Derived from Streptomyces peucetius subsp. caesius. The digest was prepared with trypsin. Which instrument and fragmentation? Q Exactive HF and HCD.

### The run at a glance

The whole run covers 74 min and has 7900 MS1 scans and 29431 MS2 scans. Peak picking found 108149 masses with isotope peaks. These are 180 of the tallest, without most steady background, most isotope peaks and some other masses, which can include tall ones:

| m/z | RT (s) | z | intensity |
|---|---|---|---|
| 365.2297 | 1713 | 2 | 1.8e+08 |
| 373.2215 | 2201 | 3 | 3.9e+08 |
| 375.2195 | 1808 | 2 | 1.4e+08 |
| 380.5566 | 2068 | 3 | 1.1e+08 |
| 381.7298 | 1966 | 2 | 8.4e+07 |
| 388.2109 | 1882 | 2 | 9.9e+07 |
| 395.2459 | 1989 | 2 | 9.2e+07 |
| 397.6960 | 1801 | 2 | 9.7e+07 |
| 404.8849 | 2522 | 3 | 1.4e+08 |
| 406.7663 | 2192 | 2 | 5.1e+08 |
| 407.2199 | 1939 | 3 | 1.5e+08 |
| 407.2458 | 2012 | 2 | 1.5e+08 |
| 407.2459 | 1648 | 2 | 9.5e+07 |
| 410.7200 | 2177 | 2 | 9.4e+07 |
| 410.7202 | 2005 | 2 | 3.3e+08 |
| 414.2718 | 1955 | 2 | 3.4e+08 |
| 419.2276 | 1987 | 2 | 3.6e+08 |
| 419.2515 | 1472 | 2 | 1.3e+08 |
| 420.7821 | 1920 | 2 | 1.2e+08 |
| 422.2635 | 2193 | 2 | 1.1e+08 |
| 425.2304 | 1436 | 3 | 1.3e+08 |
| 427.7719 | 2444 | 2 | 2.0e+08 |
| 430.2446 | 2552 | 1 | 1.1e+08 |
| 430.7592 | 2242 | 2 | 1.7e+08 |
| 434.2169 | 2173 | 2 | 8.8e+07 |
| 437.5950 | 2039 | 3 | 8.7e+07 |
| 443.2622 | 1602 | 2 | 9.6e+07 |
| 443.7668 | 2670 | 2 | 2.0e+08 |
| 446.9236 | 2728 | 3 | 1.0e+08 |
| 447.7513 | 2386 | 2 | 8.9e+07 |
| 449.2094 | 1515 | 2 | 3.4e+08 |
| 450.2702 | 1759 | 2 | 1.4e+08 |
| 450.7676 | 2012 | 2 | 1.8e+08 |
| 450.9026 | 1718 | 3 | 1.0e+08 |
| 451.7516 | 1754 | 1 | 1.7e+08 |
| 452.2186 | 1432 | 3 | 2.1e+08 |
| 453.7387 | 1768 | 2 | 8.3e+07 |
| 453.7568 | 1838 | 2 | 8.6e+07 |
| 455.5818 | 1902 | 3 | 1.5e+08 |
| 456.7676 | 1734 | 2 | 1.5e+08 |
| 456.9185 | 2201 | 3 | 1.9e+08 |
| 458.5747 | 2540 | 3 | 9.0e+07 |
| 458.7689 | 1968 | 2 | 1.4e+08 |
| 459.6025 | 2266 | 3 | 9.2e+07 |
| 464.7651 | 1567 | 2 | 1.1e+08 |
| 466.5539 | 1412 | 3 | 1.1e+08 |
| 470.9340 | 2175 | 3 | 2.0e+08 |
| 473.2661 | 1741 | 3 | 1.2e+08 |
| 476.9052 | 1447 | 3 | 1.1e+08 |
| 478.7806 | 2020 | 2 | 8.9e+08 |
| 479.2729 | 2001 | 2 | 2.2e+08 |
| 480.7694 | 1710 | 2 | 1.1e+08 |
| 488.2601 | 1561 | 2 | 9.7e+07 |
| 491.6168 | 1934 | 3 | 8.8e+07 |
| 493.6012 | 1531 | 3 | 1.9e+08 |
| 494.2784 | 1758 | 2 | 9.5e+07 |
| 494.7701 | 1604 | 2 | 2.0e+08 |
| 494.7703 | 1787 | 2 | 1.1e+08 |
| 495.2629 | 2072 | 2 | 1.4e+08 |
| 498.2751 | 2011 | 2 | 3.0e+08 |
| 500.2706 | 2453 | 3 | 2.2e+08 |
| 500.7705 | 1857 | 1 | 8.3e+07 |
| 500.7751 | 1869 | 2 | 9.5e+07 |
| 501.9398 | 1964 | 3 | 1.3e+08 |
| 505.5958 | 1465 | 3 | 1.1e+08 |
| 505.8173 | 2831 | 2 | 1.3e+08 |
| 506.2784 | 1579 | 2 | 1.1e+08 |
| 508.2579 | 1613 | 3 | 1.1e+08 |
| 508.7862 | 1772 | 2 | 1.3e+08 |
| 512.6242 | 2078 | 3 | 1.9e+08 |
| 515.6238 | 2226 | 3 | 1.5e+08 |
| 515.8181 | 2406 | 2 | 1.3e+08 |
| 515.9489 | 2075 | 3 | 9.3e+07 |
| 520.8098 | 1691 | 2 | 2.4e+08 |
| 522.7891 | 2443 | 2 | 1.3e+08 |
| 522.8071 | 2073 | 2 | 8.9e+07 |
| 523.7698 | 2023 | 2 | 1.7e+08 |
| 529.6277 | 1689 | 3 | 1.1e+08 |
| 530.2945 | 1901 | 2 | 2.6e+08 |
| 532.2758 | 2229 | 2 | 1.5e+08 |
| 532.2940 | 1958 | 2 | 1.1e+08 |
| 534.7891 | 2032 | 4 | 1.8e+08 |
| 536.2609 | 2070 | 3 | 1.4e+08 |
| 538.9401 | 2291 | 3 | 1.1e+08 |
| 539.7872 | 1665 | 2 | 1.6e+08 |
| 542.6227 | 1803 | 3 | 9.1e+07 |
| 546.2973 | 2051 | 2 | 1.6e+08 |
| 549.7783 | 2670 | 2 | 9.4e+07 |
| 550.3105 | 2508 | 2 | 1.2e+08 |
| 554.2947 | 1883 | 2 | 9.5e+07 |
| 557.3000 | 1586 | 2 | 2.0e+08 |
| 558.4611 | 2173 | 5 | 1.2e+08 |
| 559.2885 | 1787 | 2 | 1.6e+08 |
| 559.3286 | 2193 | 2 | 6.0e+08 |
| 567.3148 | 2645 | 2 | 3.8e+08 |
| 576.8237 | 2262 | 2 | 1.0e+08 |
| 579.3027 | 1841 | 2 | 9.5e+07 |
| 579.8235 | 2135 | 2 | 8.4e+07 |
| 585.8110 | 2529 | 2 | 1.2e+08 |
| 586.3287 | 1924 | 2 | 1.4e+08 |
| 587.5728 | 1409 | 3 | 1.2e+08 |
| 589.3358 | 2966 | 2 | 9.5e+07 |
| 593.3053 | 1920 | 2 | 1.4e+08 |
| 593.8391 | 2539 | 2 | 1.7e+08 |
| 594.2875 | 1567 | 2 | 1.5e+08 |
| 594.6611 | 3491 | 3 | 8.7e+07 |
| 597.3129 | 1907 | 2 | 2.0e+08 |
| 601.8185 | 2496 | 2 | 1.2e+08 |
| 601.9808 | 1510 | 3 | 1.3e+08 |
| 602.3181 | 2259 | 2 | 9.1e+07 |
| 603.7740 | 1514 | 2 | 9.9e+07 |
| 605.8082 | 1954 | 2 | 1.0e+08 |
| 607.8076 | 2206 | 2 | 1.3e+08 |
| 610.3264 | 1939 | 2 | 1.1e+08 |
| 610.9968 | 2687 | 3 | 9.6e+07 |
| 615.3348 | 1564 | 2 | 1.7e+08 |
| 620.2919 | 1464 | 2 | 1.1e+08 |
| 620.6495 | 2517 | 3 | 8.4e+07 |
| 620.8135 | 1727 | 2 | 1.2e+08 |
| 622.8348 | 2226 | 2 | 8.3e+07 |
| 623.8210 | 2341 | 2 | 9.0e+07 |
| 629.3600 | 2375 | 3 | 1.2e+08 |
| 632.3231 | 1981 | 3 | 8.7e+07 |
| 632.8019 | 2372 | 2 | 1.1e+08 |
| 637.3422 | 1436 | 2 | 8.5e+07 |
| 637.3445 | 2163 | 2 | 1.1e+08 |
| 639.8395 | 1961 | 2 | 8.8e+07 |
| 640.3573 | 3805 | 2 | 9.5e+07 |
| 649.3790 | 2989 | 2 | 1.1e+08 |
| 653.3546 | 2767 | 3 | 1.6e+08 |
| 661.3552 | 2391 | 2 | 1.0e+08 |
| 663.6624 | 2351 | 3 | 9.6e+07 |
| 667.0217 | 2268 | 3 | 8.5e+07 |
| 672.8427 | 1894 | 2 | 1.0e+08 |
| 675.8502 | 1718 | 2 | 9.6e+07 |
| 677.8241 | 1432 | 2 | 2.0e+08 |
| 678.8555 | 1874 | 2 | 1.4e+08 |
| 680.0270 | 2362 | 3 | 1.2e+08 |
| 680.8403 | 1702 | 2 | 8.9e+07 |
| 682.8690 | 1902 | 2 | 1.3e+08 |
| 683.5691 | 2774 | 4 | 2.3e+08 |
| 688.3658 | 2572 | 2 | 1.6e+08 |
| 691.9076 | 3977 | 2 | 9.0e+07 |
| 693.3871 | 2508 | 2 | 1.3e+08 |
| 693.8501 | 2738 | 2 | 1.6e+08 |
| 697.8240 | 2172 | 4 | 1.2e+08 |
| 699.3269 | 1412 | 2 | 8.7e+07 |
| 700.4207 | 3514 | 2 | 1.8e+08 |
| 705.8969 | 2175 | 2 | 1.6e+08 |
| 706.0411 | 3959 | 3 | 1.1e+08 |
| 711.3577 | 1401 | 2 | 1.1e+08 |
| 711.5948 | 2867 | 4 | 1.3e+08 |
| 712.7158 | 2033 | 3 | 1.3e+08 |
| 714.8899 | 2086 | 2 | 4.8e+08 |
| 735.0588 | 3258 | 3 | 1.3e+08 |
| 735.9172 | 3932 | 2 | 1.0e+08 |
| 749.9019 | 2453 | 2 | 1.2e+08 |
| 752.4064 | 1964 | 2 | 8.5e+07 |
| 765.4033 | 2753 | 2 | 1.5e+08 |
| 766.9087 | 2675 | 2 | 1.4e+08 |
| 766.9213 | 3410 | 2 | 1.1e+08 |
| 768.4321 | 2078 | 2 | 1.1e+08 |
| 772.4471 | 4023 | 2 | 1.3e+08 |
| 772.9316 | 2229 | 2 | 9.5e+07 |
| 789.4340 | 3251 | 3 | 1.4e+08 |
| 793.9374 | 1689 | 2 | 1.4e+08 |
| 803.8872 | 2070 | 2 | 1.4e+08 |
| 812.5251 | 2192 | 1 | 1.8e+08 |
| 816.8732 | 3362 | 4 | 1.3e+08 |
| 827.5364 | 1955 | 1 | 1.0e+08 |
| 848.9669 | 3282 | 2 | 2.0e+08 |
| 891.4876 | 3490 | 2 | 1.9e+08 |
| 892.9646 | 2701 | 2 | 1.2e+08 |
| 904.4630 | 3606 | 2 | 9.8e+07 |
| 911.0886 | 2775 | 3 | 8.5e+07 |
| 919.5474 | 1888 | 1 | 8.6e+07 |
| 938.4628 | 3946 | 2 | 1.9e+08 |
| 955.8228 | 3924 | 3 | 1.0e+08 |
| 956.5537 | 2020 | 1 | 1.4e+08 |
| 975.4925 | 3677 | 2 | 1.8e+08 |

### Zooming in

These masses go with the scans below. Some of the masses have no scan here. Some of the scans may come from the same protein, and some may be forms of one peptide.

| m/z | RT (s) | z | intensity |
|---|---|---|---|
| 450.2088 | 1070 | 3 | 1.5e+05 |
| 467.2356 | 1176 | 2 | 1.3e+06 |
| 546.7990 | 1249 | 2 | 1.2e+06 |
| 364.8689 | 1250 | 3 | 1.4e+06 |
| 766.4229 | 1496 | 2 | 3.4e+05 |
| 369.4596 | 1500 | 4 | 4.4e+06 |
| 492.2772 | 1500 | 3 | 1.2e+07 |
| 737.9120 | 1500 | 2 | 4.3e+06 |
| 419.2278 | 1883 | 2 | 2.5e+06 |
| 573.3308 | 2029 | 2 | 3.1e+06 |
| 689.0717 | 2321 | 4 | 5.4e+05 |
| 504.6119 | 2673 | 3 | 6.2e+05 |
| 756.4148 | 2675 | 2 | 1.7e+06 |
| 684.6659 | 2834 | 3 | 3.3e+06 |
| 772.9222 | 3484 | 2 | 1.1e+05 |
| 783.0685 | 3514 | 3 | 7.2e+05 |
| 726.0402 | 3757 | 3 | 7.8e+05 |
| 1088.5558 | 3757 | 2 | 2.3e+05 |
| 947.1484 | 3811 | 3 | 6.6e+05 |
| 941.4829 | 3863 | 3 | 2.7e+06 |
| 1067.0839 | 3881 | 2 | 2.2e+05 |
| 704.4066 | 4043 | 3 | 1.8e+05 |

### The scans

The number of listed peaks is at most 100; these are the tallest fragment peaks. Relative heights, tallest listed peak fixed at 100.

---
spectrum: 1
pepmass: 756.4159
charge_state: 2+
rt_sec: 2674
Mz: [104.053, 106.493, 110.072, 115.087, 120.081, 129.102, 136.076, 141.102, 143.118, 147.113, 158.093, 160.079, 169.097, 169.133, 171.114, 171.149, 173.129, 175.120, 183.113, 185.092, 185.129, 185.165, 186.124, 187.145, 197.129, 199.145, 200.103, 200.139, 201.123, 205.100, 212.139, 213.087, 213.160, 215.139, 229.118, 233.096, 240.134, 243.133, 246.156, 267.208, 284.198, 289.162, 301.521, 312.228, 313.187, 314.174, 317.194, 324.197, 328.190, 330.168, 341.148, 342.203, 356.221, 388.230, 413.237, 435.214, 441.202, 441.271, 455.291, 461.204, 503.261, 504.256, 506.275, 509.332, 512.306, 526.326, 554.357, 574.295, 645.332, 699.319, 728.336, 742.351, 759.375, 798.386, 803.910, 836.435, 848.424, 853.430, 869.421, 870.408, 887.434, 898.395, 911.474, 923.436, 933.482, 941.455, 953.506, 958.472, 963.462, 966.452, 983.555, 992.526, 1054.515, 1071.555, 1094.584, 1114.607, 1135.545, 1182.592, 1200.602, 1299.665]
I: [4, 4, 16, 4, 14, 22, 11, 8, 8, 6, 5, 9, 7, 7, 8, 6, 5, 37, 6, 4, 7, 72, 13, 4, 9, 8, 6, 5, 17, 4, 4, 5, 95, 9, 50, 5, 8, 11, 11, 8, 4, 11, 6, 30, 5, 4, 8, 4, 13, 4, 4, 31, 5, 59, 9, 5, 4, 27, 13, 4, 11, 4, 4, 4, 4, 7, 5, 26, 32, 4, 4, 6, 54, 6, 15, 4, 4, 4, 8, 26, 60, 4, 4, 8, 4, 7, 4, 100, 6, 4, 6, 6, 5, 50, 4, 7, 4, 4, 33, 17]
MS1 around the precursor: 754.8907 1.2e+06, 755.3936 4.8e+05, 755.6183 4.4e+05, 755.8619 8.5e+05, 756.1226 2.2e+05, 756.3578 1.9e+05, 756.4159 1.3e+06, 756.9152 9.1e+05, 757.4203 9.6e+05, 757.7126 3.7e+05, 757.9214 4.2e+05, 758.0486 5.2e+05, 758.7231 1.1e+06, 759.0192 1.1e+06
What it could be:
1. LVVELAQNAADAAAR - 99%
Ion assignments:
y1 +R	175.120
y2 +A	246.156
y3 +A	317.194
y4 +A	388.230
y5 +D	503.261
y6 +A	574.295
y7 +A	645.332
y8 +N	759.375
y9 +Q	887.434
y10 +A	958.472
y11 +L	1071.555
y12 +E	1200.602
y13 +V	1299.665
b2 +LV	213.160
b3 +V	312.228
b4 +E	441.271
b5 +L	554.357
y1-NH3	158.093
y8-NH3	742.351
y9-H2O	869.421
y9-NH3	870.408
y9-H2O++	435.214
y12-H2O	1182.592
a2	185.165
VV-CO internal	171.149
LA internal	185.129
VV internal	199.145
AQ internal	200.103
VE-CO internal	201.123
EL-CO internal	215.139
VE internal	229.118
EL internal	243.133
LAQ internal	313.187
VVE internal	328.190
VEL internal	342.203
VELA internal	413.237

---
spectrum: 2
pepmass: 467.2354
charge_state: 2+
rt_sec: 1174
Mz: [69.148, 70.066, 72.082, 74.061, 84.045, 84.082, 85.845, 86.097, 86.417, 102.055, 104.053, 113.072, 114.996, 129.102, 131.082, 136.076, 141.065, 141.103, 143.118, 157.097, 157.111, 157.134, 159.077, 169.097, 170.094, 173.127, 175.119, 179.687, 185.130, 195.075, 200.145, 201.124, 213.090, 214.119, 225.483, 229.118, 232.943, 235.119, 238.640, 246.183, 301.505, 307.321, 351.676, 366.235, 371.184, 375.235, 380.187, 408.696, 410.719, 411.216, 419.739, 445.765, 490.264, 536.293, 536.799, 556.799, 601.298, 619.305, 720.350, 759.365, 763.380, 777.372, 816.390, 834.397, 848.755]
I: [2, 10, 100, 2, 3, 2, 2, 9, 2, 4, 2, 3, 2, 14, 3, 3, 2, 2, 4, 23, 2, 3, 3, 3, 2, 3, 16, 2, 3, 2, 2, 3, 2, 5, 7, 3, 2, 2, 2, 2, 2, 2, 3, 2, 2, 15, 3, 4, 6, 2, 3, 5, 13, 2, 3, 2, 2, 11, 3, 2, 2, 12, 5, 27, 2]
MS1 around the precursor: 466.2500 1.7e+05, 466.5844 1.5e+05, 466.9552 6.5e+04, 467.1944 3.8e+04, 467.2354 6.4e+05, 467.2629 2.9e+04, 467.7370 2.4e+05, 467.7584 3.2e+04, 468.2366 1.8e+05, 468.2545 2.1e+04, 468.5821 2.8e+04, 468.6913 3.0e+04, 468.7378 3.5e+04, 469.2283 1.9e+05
What it could be:
1. VGGTEDSIR - 99%
Ion assignments:
y1 +R	175.119
y3 +SI	375.235
y4 +D	490.264
y5 +E	619.305
y6 +T	720.350
y7 +G	777.372
y8 +G	834.397
b2 +VG	157.097
b3 +G	214.119
y1-H2O	157.111
y5-H2O	601.298
y6-H2O++	351.676
y7-H2O++	380.187
y8-H2O	816.390
y8-H2O++	408.696
a2	129.102
GT-CO internal	131.082
GT-H2O internal	141.065
GT internal	159.077
SI-CO internal	173.127
SI internal	201.124
immonium V	72.082
immonium T	74.061
immonium E-H2O	84.045
immonium L/I	86.097
immonium E	102.055

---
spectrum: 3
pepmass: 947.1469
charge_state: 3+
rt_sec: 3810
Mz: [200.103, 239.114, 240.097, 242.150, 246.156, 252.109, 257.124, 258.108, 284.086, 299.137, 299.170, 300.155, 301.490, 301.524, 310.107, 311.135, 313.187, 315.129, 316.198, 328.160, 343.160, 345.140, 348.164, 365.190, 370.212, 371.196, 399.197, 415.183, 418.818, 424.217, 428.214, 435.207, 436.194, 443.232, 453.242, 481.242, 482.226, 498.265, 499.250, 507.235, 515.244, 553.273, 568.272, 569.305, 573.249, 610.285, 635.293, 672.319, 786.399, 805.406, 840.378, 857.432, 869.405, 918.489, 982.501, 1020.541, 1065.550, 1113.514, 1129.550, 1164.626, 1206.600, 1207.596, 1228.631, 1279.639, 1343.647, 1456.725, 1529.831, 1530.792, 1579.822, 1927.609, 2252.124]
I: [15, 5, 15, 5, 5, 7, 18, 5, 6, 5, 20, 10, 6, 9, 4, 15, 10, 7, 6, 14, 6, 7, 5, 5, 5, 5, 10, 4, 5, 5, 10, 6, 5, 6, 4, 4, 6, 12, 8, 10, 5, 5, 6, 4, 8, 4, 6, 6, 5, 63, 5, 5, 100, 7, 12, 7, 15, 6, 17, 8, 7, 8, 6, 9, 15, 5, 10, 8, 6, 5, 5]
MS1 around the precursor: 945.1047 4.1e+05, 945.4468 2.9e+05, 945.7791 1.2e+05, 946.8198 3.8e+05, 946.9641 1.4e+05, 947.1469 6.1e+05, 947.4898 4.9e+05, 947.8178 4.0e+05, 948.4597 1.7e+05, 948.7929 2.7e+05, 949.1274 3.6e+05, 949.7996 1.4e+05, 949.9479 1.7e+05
What it could be:
1. VAQQALDAAGISAADLDVFIPHQANM(+15.99)R isolated at M+1 - 80%
2. VAQQ(+0.98)ALDAAGISAADLDVFIPHQANM(+15.99)R - 10%
3. VAQ(+0.98)QALDAAGISAADLDVFIPHQANM(+15.99)R - 10%
Deamidation and a 13C precursor both add about 1 Da.
Ion assignments for the first candidate:
y3 +NM(+15.99)R	436.194
y4 +A	507.235
y5 +Q	635.293
y7 +PH	869.405
y7++	435.207
y8 +I	982.501
y9 +F	1129.550
y10 +V	1228.631
y11 +D	1343.647
y11++	672.319
y12 +L	1456.725
y13++ +D	786.399
y15++ +AA	857.432
y23++	1206.600
b3 +VAQ	299.170
b5 +QA	498.265
y7-CH4SO	805.406
y8-CH4SO	918.489
y10-CH4SO	1164.626
b5-NH3	481.242
b11-H2O	1020.541
AAG internal	200.103
AGI internal	242.150
DAA internal	258.108
ALD internal	300.155
QAL internal	313.187
DAAG internal	315.129
AQQ internal	328.160
SAAD internal	345.140
AQQA internal	399.197
ADLD internal	415.183
QALD internal	428.214

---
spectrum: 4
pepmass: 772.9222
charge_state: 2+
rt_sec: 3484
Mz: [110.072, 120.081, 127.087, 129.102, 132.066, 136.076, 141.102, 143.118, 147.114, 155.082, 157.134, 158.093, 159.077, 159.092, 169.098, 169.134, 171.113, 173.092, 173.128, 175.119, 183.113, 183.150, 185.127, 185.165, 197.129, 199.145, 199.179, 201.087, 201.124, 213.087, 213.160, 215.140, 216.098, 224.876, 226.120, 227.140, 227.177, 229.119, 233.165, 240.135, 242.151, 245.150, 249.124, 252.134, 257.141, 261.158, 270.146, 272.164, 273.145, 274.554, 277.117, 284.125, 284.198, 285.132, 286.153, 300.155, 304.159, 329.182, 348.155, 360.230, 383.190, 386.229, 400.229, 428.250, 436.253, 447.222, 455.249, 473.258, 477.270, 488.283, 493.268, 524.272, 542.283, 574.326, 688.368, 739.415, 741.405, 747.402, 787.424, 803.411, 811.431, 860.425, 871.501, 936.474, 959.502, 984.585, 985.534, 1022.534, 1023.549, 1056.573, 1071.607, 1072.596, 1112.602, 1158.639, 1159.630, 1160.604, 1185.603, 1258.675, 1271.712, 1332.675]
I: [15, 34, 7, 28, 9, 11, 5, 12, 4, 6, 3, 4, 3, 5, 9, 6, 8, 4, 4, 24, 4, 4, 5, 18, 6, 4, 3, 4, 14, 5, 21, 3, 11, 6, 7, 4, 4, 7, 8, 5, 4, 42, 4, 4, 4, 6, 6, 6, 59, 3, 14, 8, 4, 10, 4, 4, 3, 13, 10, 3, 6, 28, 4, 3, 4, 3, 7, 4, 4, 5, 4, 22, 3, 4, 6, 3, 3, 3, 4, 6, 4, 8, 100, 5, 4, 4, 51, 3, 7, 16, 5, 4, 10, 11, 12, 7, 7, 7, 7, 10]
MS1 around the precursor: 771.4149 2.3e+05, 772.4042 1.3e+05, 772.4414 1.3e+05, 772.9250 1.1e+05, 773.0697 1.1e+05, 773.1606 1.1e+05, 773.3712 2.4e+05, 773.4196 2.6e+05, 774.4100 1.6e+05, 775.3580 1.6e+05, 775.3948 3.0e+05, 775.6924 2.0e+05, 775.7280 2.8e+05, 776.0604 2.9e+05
What it could be:
1. VLFEAPTVAELAER - 99%
Ion assignments:
y1 +R	175.119
y2 +E	304.159
y4 +LA	488.283
y6 +AE	688.368
y7 +V	787.424
y9 +PT	985.534
y9++	493.268
y10 +A	1056.573
y11 +E	1185.603
y12 +F	1332.675
b2 +VL	213.160
b3 +F	360.230
y1-NH3	158.093
y2-H2O	286.153
a2	185.165
APT-H2O internal	252.134
APT internal	270.146
VAE internal	300.155
FEA internal	348.155
immonium F	120.081

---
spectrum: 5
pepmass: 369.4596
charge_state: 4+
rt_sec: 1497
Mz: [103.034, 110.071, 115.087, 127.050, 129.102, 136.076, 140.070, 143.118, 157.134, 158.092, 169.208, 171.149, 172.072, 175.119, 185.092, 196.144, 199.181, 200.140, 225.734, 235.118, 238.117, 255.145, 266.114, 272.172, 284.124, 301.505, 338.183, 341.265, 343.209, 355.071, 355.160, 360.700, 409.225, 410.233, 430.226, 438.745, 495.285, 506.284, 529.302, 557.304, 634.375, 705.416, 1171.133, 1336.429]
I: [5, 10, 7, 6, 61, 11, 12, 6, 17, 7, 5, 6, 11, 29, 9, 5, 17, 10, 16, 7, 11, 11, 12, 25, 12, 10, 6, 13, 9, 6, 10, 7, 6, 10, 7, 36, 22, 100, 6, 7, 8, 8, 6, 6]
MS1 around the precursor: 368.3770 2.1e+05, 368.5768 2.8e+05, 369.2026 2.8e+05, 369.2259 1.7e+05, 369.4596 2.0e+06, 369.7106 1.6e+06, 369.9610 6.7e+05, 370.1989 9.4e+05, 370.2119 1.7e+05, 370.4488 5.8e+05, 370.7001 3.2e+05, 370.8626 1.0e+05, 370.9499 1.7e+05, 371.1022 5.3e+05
What it could be:
1. ETAALLGNAKPHPR - 99%
Ion assignments:
y1 +R	175.119
y2 +P	272.172
y4 +PH	506.284
y5 +K	634.375
y6 +A	705.416
y7++ +N	410.233
y8++ +G	438.745
y9++ +L	495.285
y1-NH3	158.092
y2-NH3	255.145
y8-NH3++	430.226
b3-H2O	284.124
b4-H2O	355.160
GN internal	172.072
AK internal	200.140
PH internal	235.118
immonium H	110.071

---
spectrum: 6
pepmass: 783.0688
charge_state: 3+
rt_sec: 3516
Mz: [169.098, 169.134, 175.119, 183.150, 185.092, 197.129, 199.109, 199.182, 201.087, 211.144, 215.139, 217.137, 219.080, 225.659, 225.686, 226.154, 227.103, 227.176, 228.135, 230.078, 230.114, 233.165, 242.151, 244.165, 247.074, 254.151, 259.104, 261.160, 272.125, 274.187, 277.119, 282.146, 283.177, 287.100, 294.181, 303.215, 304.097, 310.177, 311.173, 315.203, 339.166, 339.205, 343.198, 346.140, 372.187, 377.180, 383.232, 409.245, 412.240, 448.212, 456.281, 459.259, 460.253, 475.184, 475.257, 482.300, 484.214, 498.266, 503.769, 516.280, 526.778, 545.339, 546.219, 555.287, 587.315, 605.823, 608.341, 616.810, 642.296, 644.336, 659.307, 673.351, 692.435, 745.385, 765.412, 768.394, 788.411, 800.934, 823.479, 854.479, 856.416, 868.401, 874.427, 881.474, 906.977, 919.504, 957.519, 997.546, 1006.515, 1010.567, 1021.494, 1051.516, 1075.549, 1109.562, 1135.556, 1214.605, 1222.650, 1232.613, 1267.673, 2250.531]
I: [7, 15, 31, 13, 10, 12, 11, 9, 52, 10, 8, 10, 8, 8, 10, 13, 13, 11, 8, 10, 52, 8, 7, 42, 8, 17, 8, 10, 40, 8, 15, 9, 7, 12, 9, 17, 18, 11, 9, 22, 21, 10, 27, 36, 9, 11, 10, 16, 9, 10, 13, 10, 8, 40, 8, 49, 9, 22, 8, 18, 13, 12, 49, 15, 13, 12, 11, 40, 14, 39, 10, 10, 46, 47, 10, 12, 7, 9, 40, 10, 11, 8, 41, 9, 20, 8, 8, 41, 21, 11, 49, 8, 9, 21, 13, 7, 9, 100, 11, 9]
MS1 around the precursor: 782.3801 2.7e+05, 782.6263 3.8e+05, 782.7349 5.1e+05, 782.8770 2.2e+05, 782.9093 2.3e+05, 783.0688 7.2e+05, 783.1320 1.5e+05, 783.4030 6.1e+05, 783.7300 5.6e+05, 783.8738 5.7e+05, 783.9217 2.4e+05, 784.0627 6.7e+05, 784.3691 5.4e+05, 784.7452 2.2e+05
What it could be: unidentified

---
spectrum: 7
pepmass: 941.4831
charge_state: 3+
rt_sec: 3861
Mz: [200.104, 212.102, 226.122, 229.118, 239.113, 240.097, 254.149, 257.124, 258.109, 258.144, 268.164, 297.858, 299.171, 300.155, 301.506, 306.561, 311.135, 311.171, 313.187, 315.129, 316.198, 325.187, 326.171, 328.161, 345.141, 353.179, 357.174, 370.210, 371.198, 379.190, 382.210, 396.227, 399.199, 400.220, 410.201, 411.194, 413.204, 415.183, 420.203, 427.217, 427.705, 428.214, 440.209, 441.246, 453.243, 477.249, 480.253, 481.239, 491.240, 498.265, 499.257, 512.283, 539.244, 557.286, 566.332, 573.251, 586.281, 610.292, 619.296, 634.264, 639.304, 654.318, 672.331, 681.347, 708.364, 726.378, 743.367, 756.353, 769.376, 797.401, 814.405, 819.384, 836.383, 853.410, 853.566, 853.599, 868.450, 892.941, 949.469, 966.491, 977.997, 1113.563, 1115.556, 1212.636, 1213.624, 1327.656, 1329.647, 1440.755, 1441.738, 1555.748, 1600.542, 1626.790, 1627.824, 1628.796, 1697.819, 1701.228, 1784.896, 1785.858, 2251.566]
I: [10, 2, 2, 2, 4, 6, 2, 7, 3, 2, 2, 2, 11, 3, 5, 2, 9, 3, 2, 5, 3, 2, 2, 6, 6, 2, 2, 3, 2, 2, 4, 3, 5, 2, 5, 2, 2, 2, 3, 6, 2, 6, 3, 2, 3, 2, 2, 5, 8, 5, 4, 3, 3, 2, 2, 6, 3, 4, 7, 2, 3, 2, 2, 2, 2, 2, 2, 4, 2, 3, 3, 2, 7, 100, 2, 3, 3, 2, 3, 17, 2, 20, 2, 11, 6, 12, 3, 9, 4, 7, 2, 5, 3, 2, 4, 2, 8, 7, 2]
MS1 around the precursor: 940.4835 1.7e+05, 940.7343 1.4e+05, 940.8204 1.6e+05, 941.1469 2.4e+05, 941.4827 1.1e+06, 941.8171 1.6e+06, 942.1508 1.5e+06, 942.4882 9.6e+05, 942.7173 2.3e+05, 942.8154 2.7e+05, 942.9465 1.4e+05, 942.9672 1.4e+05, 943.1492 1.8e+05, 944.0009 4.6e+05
What it could be:
1. VAQQALDAAGISAADLDVFIPHQANMR - 99%
Ion assignments:
y3 +NMR	420.203
y4 +A	491.240
y5 +Q	619.296
y6 +H	756.353
y7 +P	853.410
y7++	427.217
y8 +I	966.491
y9 +F	1113.563
y9++	557.286
y10 +V	1212.636
y11 +D	1327.656
y12 +L	1440.755
y13 +D	1555.748
y14 +A	1626.790
y15 +A	1697.819
y16 +S	1784.896
y16++	892.941
y17++ +I	949.469
y18++ +G	977.997
b3 +VAQ	299.171
b5 +QA	498.265
b7 +LD	726.378
b8 +A	797.401
b9 +A	868.450
y7-NH3	836.383
y13-H2O++	769.376
b4-NH3	410.201
b5-H2O	480.253
b5-NH3	481.239
b7-H2O	708.364
AQ internal	200.104
LD internal	229.118
QQ internal	257.124
DAA internal	258.109
GIS internal	258.144
ALD internal	300.155
QAL internal	313.187
DAAG internal	315.129
AQQ internal	328.161
SAAD internal	345.141
AQQA internal	399.199
ADLD internal	415.183
QALD internal	428.214
QQAL internal	441.246

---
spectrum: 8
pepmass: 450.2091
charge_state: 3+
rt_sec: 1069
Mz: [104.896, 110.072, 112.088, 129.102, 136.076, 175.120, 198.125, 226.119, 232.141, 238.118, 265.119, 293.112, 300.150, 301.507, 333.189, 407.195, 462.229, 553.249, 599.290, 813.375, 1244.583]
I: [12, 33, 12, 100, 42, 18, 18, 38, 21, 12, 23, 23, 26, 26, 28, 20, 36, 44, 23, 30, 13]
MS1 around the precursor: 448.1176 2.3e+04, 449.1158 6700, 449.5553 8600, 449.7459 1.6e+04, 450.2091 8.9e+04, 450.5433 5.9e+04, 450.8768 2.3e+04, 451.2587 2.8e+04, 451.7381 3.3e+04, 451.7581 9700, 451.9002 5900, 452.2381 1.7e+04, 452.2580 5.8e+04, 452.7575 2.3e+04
What it could be: no peptide assigned

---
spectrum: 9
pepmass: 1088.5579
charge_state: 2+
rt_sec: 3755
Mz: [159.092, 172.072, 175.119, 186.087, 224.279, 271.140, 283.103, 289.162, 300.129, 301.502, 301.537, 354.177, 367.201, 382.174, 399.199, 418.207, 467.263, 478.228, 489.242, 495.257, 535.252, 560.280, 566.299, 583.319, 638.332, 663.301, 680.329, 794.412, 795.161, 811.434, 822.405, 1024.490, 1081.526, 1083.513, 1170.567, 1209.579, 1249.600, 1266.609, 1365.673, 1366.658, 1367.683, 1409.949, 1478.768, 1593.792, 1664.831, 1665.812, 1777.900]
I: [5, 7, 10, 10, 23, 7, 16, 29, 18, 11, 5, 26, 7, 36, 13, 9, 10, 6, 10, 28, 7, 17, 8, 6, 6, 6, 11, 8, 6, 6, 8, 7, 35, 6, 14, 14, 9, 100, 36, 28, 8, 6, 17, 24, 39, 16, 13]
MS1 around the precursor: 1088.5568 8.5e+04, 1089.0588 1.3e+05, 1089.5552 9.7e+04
What it could be:
1. QGNVLADLVGQGTTYVAAEGGR - 99%
Ion assignments:
y1 +R	175.119
y3 +GG	289.162
y4 +E	418.207
y5 +A	489.242
y6 +A	560.280
y8 +YV	822.405
y10 +TT	1024.490
y11 +G	1081.526
y12 +Q	1209.579
y13 +G	1266.609
y14 +V	1365.673
y15 +L	1478.768
y16 +D	1593.792
y17 +A	1664.831
y18 +L	1777.900
b2 +QG	186.087
b3 +N	300.129
b4 +V	399.199
b6 +LA	583.319
b8 +DL	811.434
y13-NH3	1249.600
b3-NH3	283.103
b4-NH3	382.174
b5-NH3	495.257
b6-NH3	566.299
b7-H2O	680.329
b8-NH3	794.412
GN internal	172.072
GNV internal	271.140

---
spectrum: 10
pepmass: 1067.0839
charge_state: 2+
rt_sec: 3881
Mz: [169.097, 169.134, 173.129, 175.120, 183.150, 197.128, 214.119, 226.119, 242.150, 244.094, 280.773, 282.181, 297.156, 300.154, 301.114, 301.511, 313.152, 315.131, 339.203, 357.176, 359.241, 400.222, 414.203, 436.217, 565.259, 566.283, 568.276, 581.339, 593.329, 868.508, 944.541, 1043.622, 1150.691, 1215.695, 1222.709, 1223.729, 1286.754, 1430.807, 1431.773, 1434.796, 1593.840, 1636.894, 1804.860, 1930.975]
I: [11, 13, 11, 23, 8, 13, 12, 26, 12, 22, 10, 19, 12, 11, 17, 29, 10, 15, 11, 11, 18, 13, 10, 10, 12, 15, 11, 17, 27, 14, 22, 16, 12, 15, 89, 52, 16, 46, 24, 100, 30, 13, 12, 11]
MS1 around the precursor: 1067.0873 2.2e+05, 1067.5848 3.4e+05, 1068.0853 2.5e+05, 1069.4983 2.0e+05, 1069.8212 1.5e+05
What it could be: none found

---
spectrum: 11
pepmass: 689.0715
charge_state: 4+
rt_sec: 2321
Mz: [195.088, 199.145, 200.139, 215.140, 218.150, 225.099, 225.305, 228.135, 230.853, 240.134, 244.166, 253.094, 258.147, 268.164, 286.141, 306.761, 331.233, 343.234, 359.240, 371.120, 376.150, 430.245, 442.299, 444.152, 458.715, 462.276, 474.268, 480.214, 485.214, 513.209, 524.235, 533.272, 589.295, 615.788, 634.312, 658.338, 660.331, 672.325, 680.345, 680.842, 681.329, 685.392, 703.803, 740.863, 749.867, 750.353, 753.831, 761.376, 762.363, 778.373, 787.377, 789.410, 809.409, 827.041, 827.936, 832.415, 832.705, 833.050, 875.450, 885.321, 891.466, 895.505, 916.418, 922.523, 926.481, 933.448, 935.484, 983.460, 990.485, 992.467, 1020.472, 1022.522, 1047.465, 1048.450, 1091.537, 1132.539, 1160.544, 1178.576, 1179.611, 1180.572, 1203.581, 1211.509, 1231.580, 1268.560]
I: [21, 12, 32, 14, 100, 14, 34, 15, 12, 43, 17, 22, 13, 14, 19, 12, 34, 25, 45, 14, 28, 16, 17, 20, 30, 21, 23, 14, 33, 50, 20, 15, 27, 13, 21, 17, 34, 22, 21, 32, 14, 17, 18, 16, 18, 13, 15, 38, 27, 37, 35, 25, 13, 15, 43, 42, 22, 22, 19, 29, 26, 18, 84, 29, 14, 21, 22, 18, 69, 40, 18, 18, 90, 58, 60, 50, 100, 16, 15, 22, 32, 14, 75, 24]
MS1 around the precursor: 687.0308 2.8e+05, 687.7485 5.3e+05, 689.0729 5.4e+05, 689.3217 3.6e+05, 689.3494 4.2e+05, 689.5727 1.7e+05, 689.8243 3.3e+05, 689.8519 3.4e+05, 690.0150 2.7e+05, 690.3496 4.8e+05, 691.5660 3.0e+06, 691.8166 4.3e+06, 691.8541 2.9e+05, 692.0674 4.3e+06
What it could be:
1. GSLPYDHPC(+57.02)DVGGIGHTGTATADDLAR - 65%
2. GSLPYDHPC(+57.02)DIGGVGHTGTATADDLAR - 25%
More than one sequence is compatible with the scan.
Ion assignments for the first candidate:
y3 +LAR	359.240
y4 +D	474.268
y5 +D	589.295
y6 +A	660.331
y7 +T	761.376
y8 +A	832.415
y9 +T	933.448
y10 +G	990.485
y11 +T	1091.537
y20++	992.467
y24+++	832.705
b3 +GSL	258.147
b21++	1047.465
y5-H2O++	286.141
y9-NH3++	458.715
y13-H2O++	634.312
y20-H2O++	983.460
b3-H2O	240.134
GGI internal	228.135
PYD internal	376.150
PYDH internal	513.209

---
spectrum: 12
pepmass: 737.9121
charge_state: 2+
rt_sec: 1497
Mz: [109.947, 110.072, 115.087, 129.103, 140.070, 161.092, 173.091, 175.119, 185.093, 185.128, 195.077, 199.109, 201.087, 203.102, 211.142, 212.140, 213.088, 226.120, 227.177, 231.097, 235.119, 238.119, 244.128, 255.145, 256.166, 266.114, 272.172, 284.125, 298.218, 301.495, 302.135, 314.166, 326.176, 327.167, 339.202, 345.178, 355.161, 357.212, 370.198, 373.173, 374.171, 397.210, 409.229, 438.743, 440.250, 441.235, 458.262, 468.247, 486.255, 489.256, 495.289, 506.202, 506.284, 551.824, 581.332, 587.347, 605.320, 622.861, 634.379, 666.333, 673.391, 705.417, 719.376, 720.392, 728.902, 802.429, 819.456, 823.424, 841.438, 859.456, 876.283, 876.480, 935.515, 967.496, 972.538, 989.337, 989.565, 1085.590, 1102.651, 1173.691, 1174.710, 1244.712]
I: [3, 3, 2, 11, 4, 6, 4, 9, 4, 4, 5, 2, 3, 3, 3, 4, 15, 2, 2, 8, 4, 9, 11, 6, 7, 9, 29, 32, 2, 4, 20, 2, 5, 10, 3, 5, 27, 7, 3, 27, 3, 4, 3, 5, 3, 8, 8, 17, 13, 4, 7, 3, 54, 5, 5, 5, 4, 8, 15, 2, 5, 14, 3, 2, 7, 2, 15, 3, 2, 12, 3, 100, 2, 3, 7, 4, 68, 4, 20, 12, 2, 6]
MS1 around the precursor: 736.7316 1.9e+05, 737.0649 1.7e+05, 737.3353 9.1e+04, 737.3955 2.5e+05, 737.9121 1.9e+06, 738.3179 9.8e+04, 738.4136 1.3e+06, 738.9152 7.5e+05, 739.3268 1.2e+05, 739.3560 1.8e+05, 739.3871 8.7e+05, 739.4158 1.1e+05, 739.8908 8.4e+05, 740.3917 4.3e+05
The same neutral mass as scan 5, in a different charge state and at about the same time. Recurring here: scan 5's y1, y2, y4, y5, y6, y8++ and y9++.
What it could be:
1. ETAALLGNAKPHPR - 99%
Ion assignments:
y1 +R	175.119
y2 +P	272.172
y3 +H	409.229
y4 +P	506.284
y5 +K	634.379
y6 +A	705.417
y7 +N	819.456
y8 +G	876.480
y8++	438.743
y9 +L	989.565
y9++	495.289
y10 +L	1102.651
y10++	551.824
y11 +A	1173.691
y11++	587.347
y12 +A	1244.712
y12++	622.861
y13++ +T	673.391
b2 +ET	231.097
b3 +A	302.135
b4 +A	373.173
b5 +L	486.255
b9	841.438
y2-NH3	255.145
y4-NH3	489.256
y7-NH3	802.429
y8-NH3	859.456
y9-NH3	972.538
b2-H2O	213.088
b3-H2O	284.125
b4-H2O	355.161
b5-H2O	468.247
b6-H2O	581.332
b9-H2O	823.424
a2	203.102
a4	345.178
a5	458.262
prec-H2O++	728.902
TA internal	173.091
AL internal	185.128
TAA-H2O internal	226.120
LL internal	227.177
PH internal	235.119
TAA internal	244.128
AAL internal	256.166
TAAL internal	357.212
immonium H	110.072

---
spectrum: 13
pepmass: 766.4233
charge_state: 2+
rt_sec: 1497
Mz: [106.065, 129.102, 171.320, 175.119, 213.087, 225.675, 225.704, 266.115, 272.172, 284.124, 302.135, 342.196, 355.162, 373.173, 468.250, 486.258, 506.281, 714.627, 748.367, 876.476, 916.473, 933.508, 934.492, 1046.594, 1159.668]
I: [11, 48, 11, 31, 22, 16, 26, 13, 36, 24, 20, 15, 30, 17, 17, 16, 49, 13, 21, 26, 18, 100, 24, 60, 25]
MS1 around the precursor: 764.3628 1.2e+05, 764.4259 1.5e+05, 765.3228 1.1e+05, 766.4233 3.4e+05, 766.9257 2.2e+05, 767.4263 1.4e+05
Against scan 12, the neutral mass is about 57.02 Da heavier. Recurring here: that scan's b3, b4, b5, y1, y2 and y4. Moved by the same mass: that scan's y7 to 876.476, y8 to 933.508, y9 to 1046.594, y10 to 1159.668.
What it could be:
1. ETAALLGNAK(+57.02)PHPR - 70%
Ion assignments:
y1 +R	175.119
y2 +P	272.172
y4 +PH	506.281
y7 +NAK(+57.02)	876.476
y8 +G	933.508
y9 +L	1046.594
y10 +L	1159.668
b3 +ETA	302.135
b4 +A	373.173
b5 +L	486.258
y8-NH3	916.473
b2-H2O	213.087
b3-H2O	284.124
b4-H2O	355.162
b5-H2O	468.250

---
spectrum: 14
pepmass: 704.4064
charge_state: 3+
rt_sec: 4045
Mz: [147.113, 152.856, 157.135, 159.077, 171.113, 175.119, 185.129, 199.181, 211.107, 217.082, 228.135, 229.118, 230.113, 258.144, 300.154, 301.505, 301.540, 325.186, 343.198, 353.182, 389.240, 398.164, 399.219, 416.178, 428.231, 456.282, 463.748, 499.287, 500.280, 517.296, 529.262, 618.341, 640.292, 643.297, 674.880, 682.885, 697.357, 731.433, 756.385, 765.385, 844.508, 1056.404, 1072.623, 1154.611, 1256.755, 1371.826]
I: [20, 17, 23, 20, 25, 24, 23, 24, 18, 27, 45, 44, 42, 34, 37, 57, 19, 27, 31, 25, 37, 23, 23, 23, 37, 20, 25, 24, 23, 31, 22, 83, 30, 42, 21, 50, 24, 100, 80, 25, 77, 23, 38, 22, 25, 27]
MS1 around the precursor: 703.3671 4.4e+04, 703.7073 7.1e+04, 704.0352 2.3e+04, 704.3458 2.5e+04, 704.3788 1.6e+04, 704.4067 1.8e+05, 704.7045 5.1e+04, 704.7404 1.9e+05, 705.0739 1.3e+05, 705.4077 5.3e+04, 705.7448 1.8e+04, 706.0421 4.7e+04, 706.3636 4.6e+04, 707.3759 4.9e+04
What it could be:
1. VQSAEQIVALDLLLTQIEK - 99%
Ion assignments:
y1 +K	147.113
y3 +IE	389.240
y4 +Q	517.296
y5 +T	618.341
y6 +L	731.433
y7 +L	844.508
y9 +DL	1072.623
y11 +AL	1256.755
b2 +VQ	228.135
b6	643.297
b7 +I	756.385
b11	1154.611
y2-H2O	258.144
y4-H2O	499.287
y4-NH3	500.280
b2-NH3	211.107
AL-CO internal	157.135
SA internal	159.077
VA internal	171.113
AL internal	185.129
LD internal	229.118
TQ internal	230.113
ALD internal	300.154
LTQ-H2O internal	325.186
LTQ internal	343.198
QSAE internal	416.178
LLTQ internal	456.282

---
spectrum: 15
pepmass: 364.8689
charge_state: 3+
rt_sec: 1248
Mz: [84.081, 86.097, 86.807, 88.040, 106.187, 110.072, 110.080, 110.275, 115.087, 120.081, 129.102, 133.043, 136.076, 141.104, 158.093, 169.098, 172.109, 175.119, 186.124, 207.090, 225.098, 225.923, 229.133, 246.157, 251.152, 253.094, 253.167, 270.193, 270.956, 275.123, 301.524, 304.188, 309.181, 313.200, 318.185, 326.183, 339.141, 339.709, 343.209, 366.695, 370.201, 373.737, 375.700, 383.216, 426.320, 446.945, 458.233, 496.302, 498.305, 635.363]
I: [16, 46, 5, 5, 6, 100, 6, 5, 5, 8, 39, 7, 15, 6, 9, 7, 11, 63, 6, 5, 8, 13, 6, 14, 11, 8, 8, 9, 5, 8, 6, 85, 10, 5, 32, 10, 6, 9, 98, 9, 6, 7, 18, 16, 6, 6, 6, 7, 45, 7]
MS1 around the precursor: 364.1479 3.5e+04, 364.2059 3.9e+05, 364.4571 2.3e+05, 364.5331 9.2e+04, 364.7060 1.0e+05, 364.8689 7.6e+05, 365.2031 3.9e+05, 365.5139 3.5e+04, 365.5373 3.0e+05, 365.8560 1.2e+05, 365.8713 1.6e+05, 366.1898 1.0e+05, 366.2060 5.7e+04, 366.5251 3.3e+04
What it could be:
1. LRLDHDPAR - 99%
Ion assignments:
y1 +R	175.119
y2 +A	246.157
y3 +P	343.209
y3++	172.109
y4 +D	458.233
b2 +LR	270.193
b4 +LD	498.305
b5 +H	635.363
b5++	318.185
b6++ +D	375.700
y1-NH3	158.093
y2-NH3	229.133
y3-NH3	326.183
b2-NH3	253.167
b5-H2O++	309.181
b6-H2O++	366.695
PA-CO internal	141.104
PA internal	169.098
DH-CO internal	225.098
DH internal	253.094
immonium L/I	86.097
immonium D	88.040
immonium H	110.072

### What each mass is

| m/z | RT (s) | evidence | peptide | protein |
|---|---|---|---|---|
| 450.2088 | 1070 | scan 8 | unknown | - |
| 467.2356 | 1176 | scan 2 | VGGTEDSIR | - |
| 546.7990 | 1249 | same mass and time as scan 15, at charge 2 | LRLDHDPAR | - |
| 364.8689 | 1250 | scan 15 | LRLDHDPAR | - |
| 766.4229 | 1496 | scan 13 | ETAALLGNAK(+57.02)PHPR (uncertain) | - |
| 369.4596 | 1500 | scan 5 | ETAALLGNAKPHPR | - |
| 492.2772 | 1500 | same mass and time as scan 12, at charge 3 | ETAALLGNAKPHPR | - |
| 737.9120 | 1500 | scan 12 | ETAALLGNAKPHPR | - |
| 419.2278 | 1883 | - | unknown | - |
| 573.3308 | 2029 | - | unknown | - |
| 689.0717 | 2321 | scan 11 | GSLPYDHPC(+57.02)DVGGIGHTGTATADDLAR (uncertain) | - |
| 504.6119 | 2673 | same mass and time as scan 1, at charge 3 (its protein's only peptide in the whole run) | LVVELAQNAADAAAR | Molecular chaperone Hsp90 (A0ABY6I780) (rests on one peptide) |
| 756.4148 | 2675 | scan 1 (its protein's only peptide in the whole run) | LVVELAQNAADAAAR | Molecular chaperone Hsp90 (A0ABY6I780) (rests on one peptide) |
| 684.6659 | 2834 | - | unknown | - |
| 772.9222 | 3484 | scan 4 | VLFEAPTVAELAER | - |
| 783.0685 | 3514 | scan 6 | unknown | - |
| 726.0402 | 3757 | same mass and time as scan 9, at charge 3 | QGNVLADLVGQGTTYVAAEGGR | - |
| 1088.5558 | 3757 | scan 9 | QGNVLADLVGQGTTYVAAEGGR | - |
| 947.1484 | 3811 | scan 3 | VAQQALDAAGISAADLDVFIPHQANM(+15.99)R isolated at M+1 (uncertain) | - |
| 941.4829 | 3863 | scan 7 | VAQQALDAAGISAADLDVFIPHQANMR | - |
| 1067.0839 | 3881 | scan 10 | unknown | - |
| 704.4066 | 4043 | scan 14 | VQSAEQIVALDLLLTQIEK | - |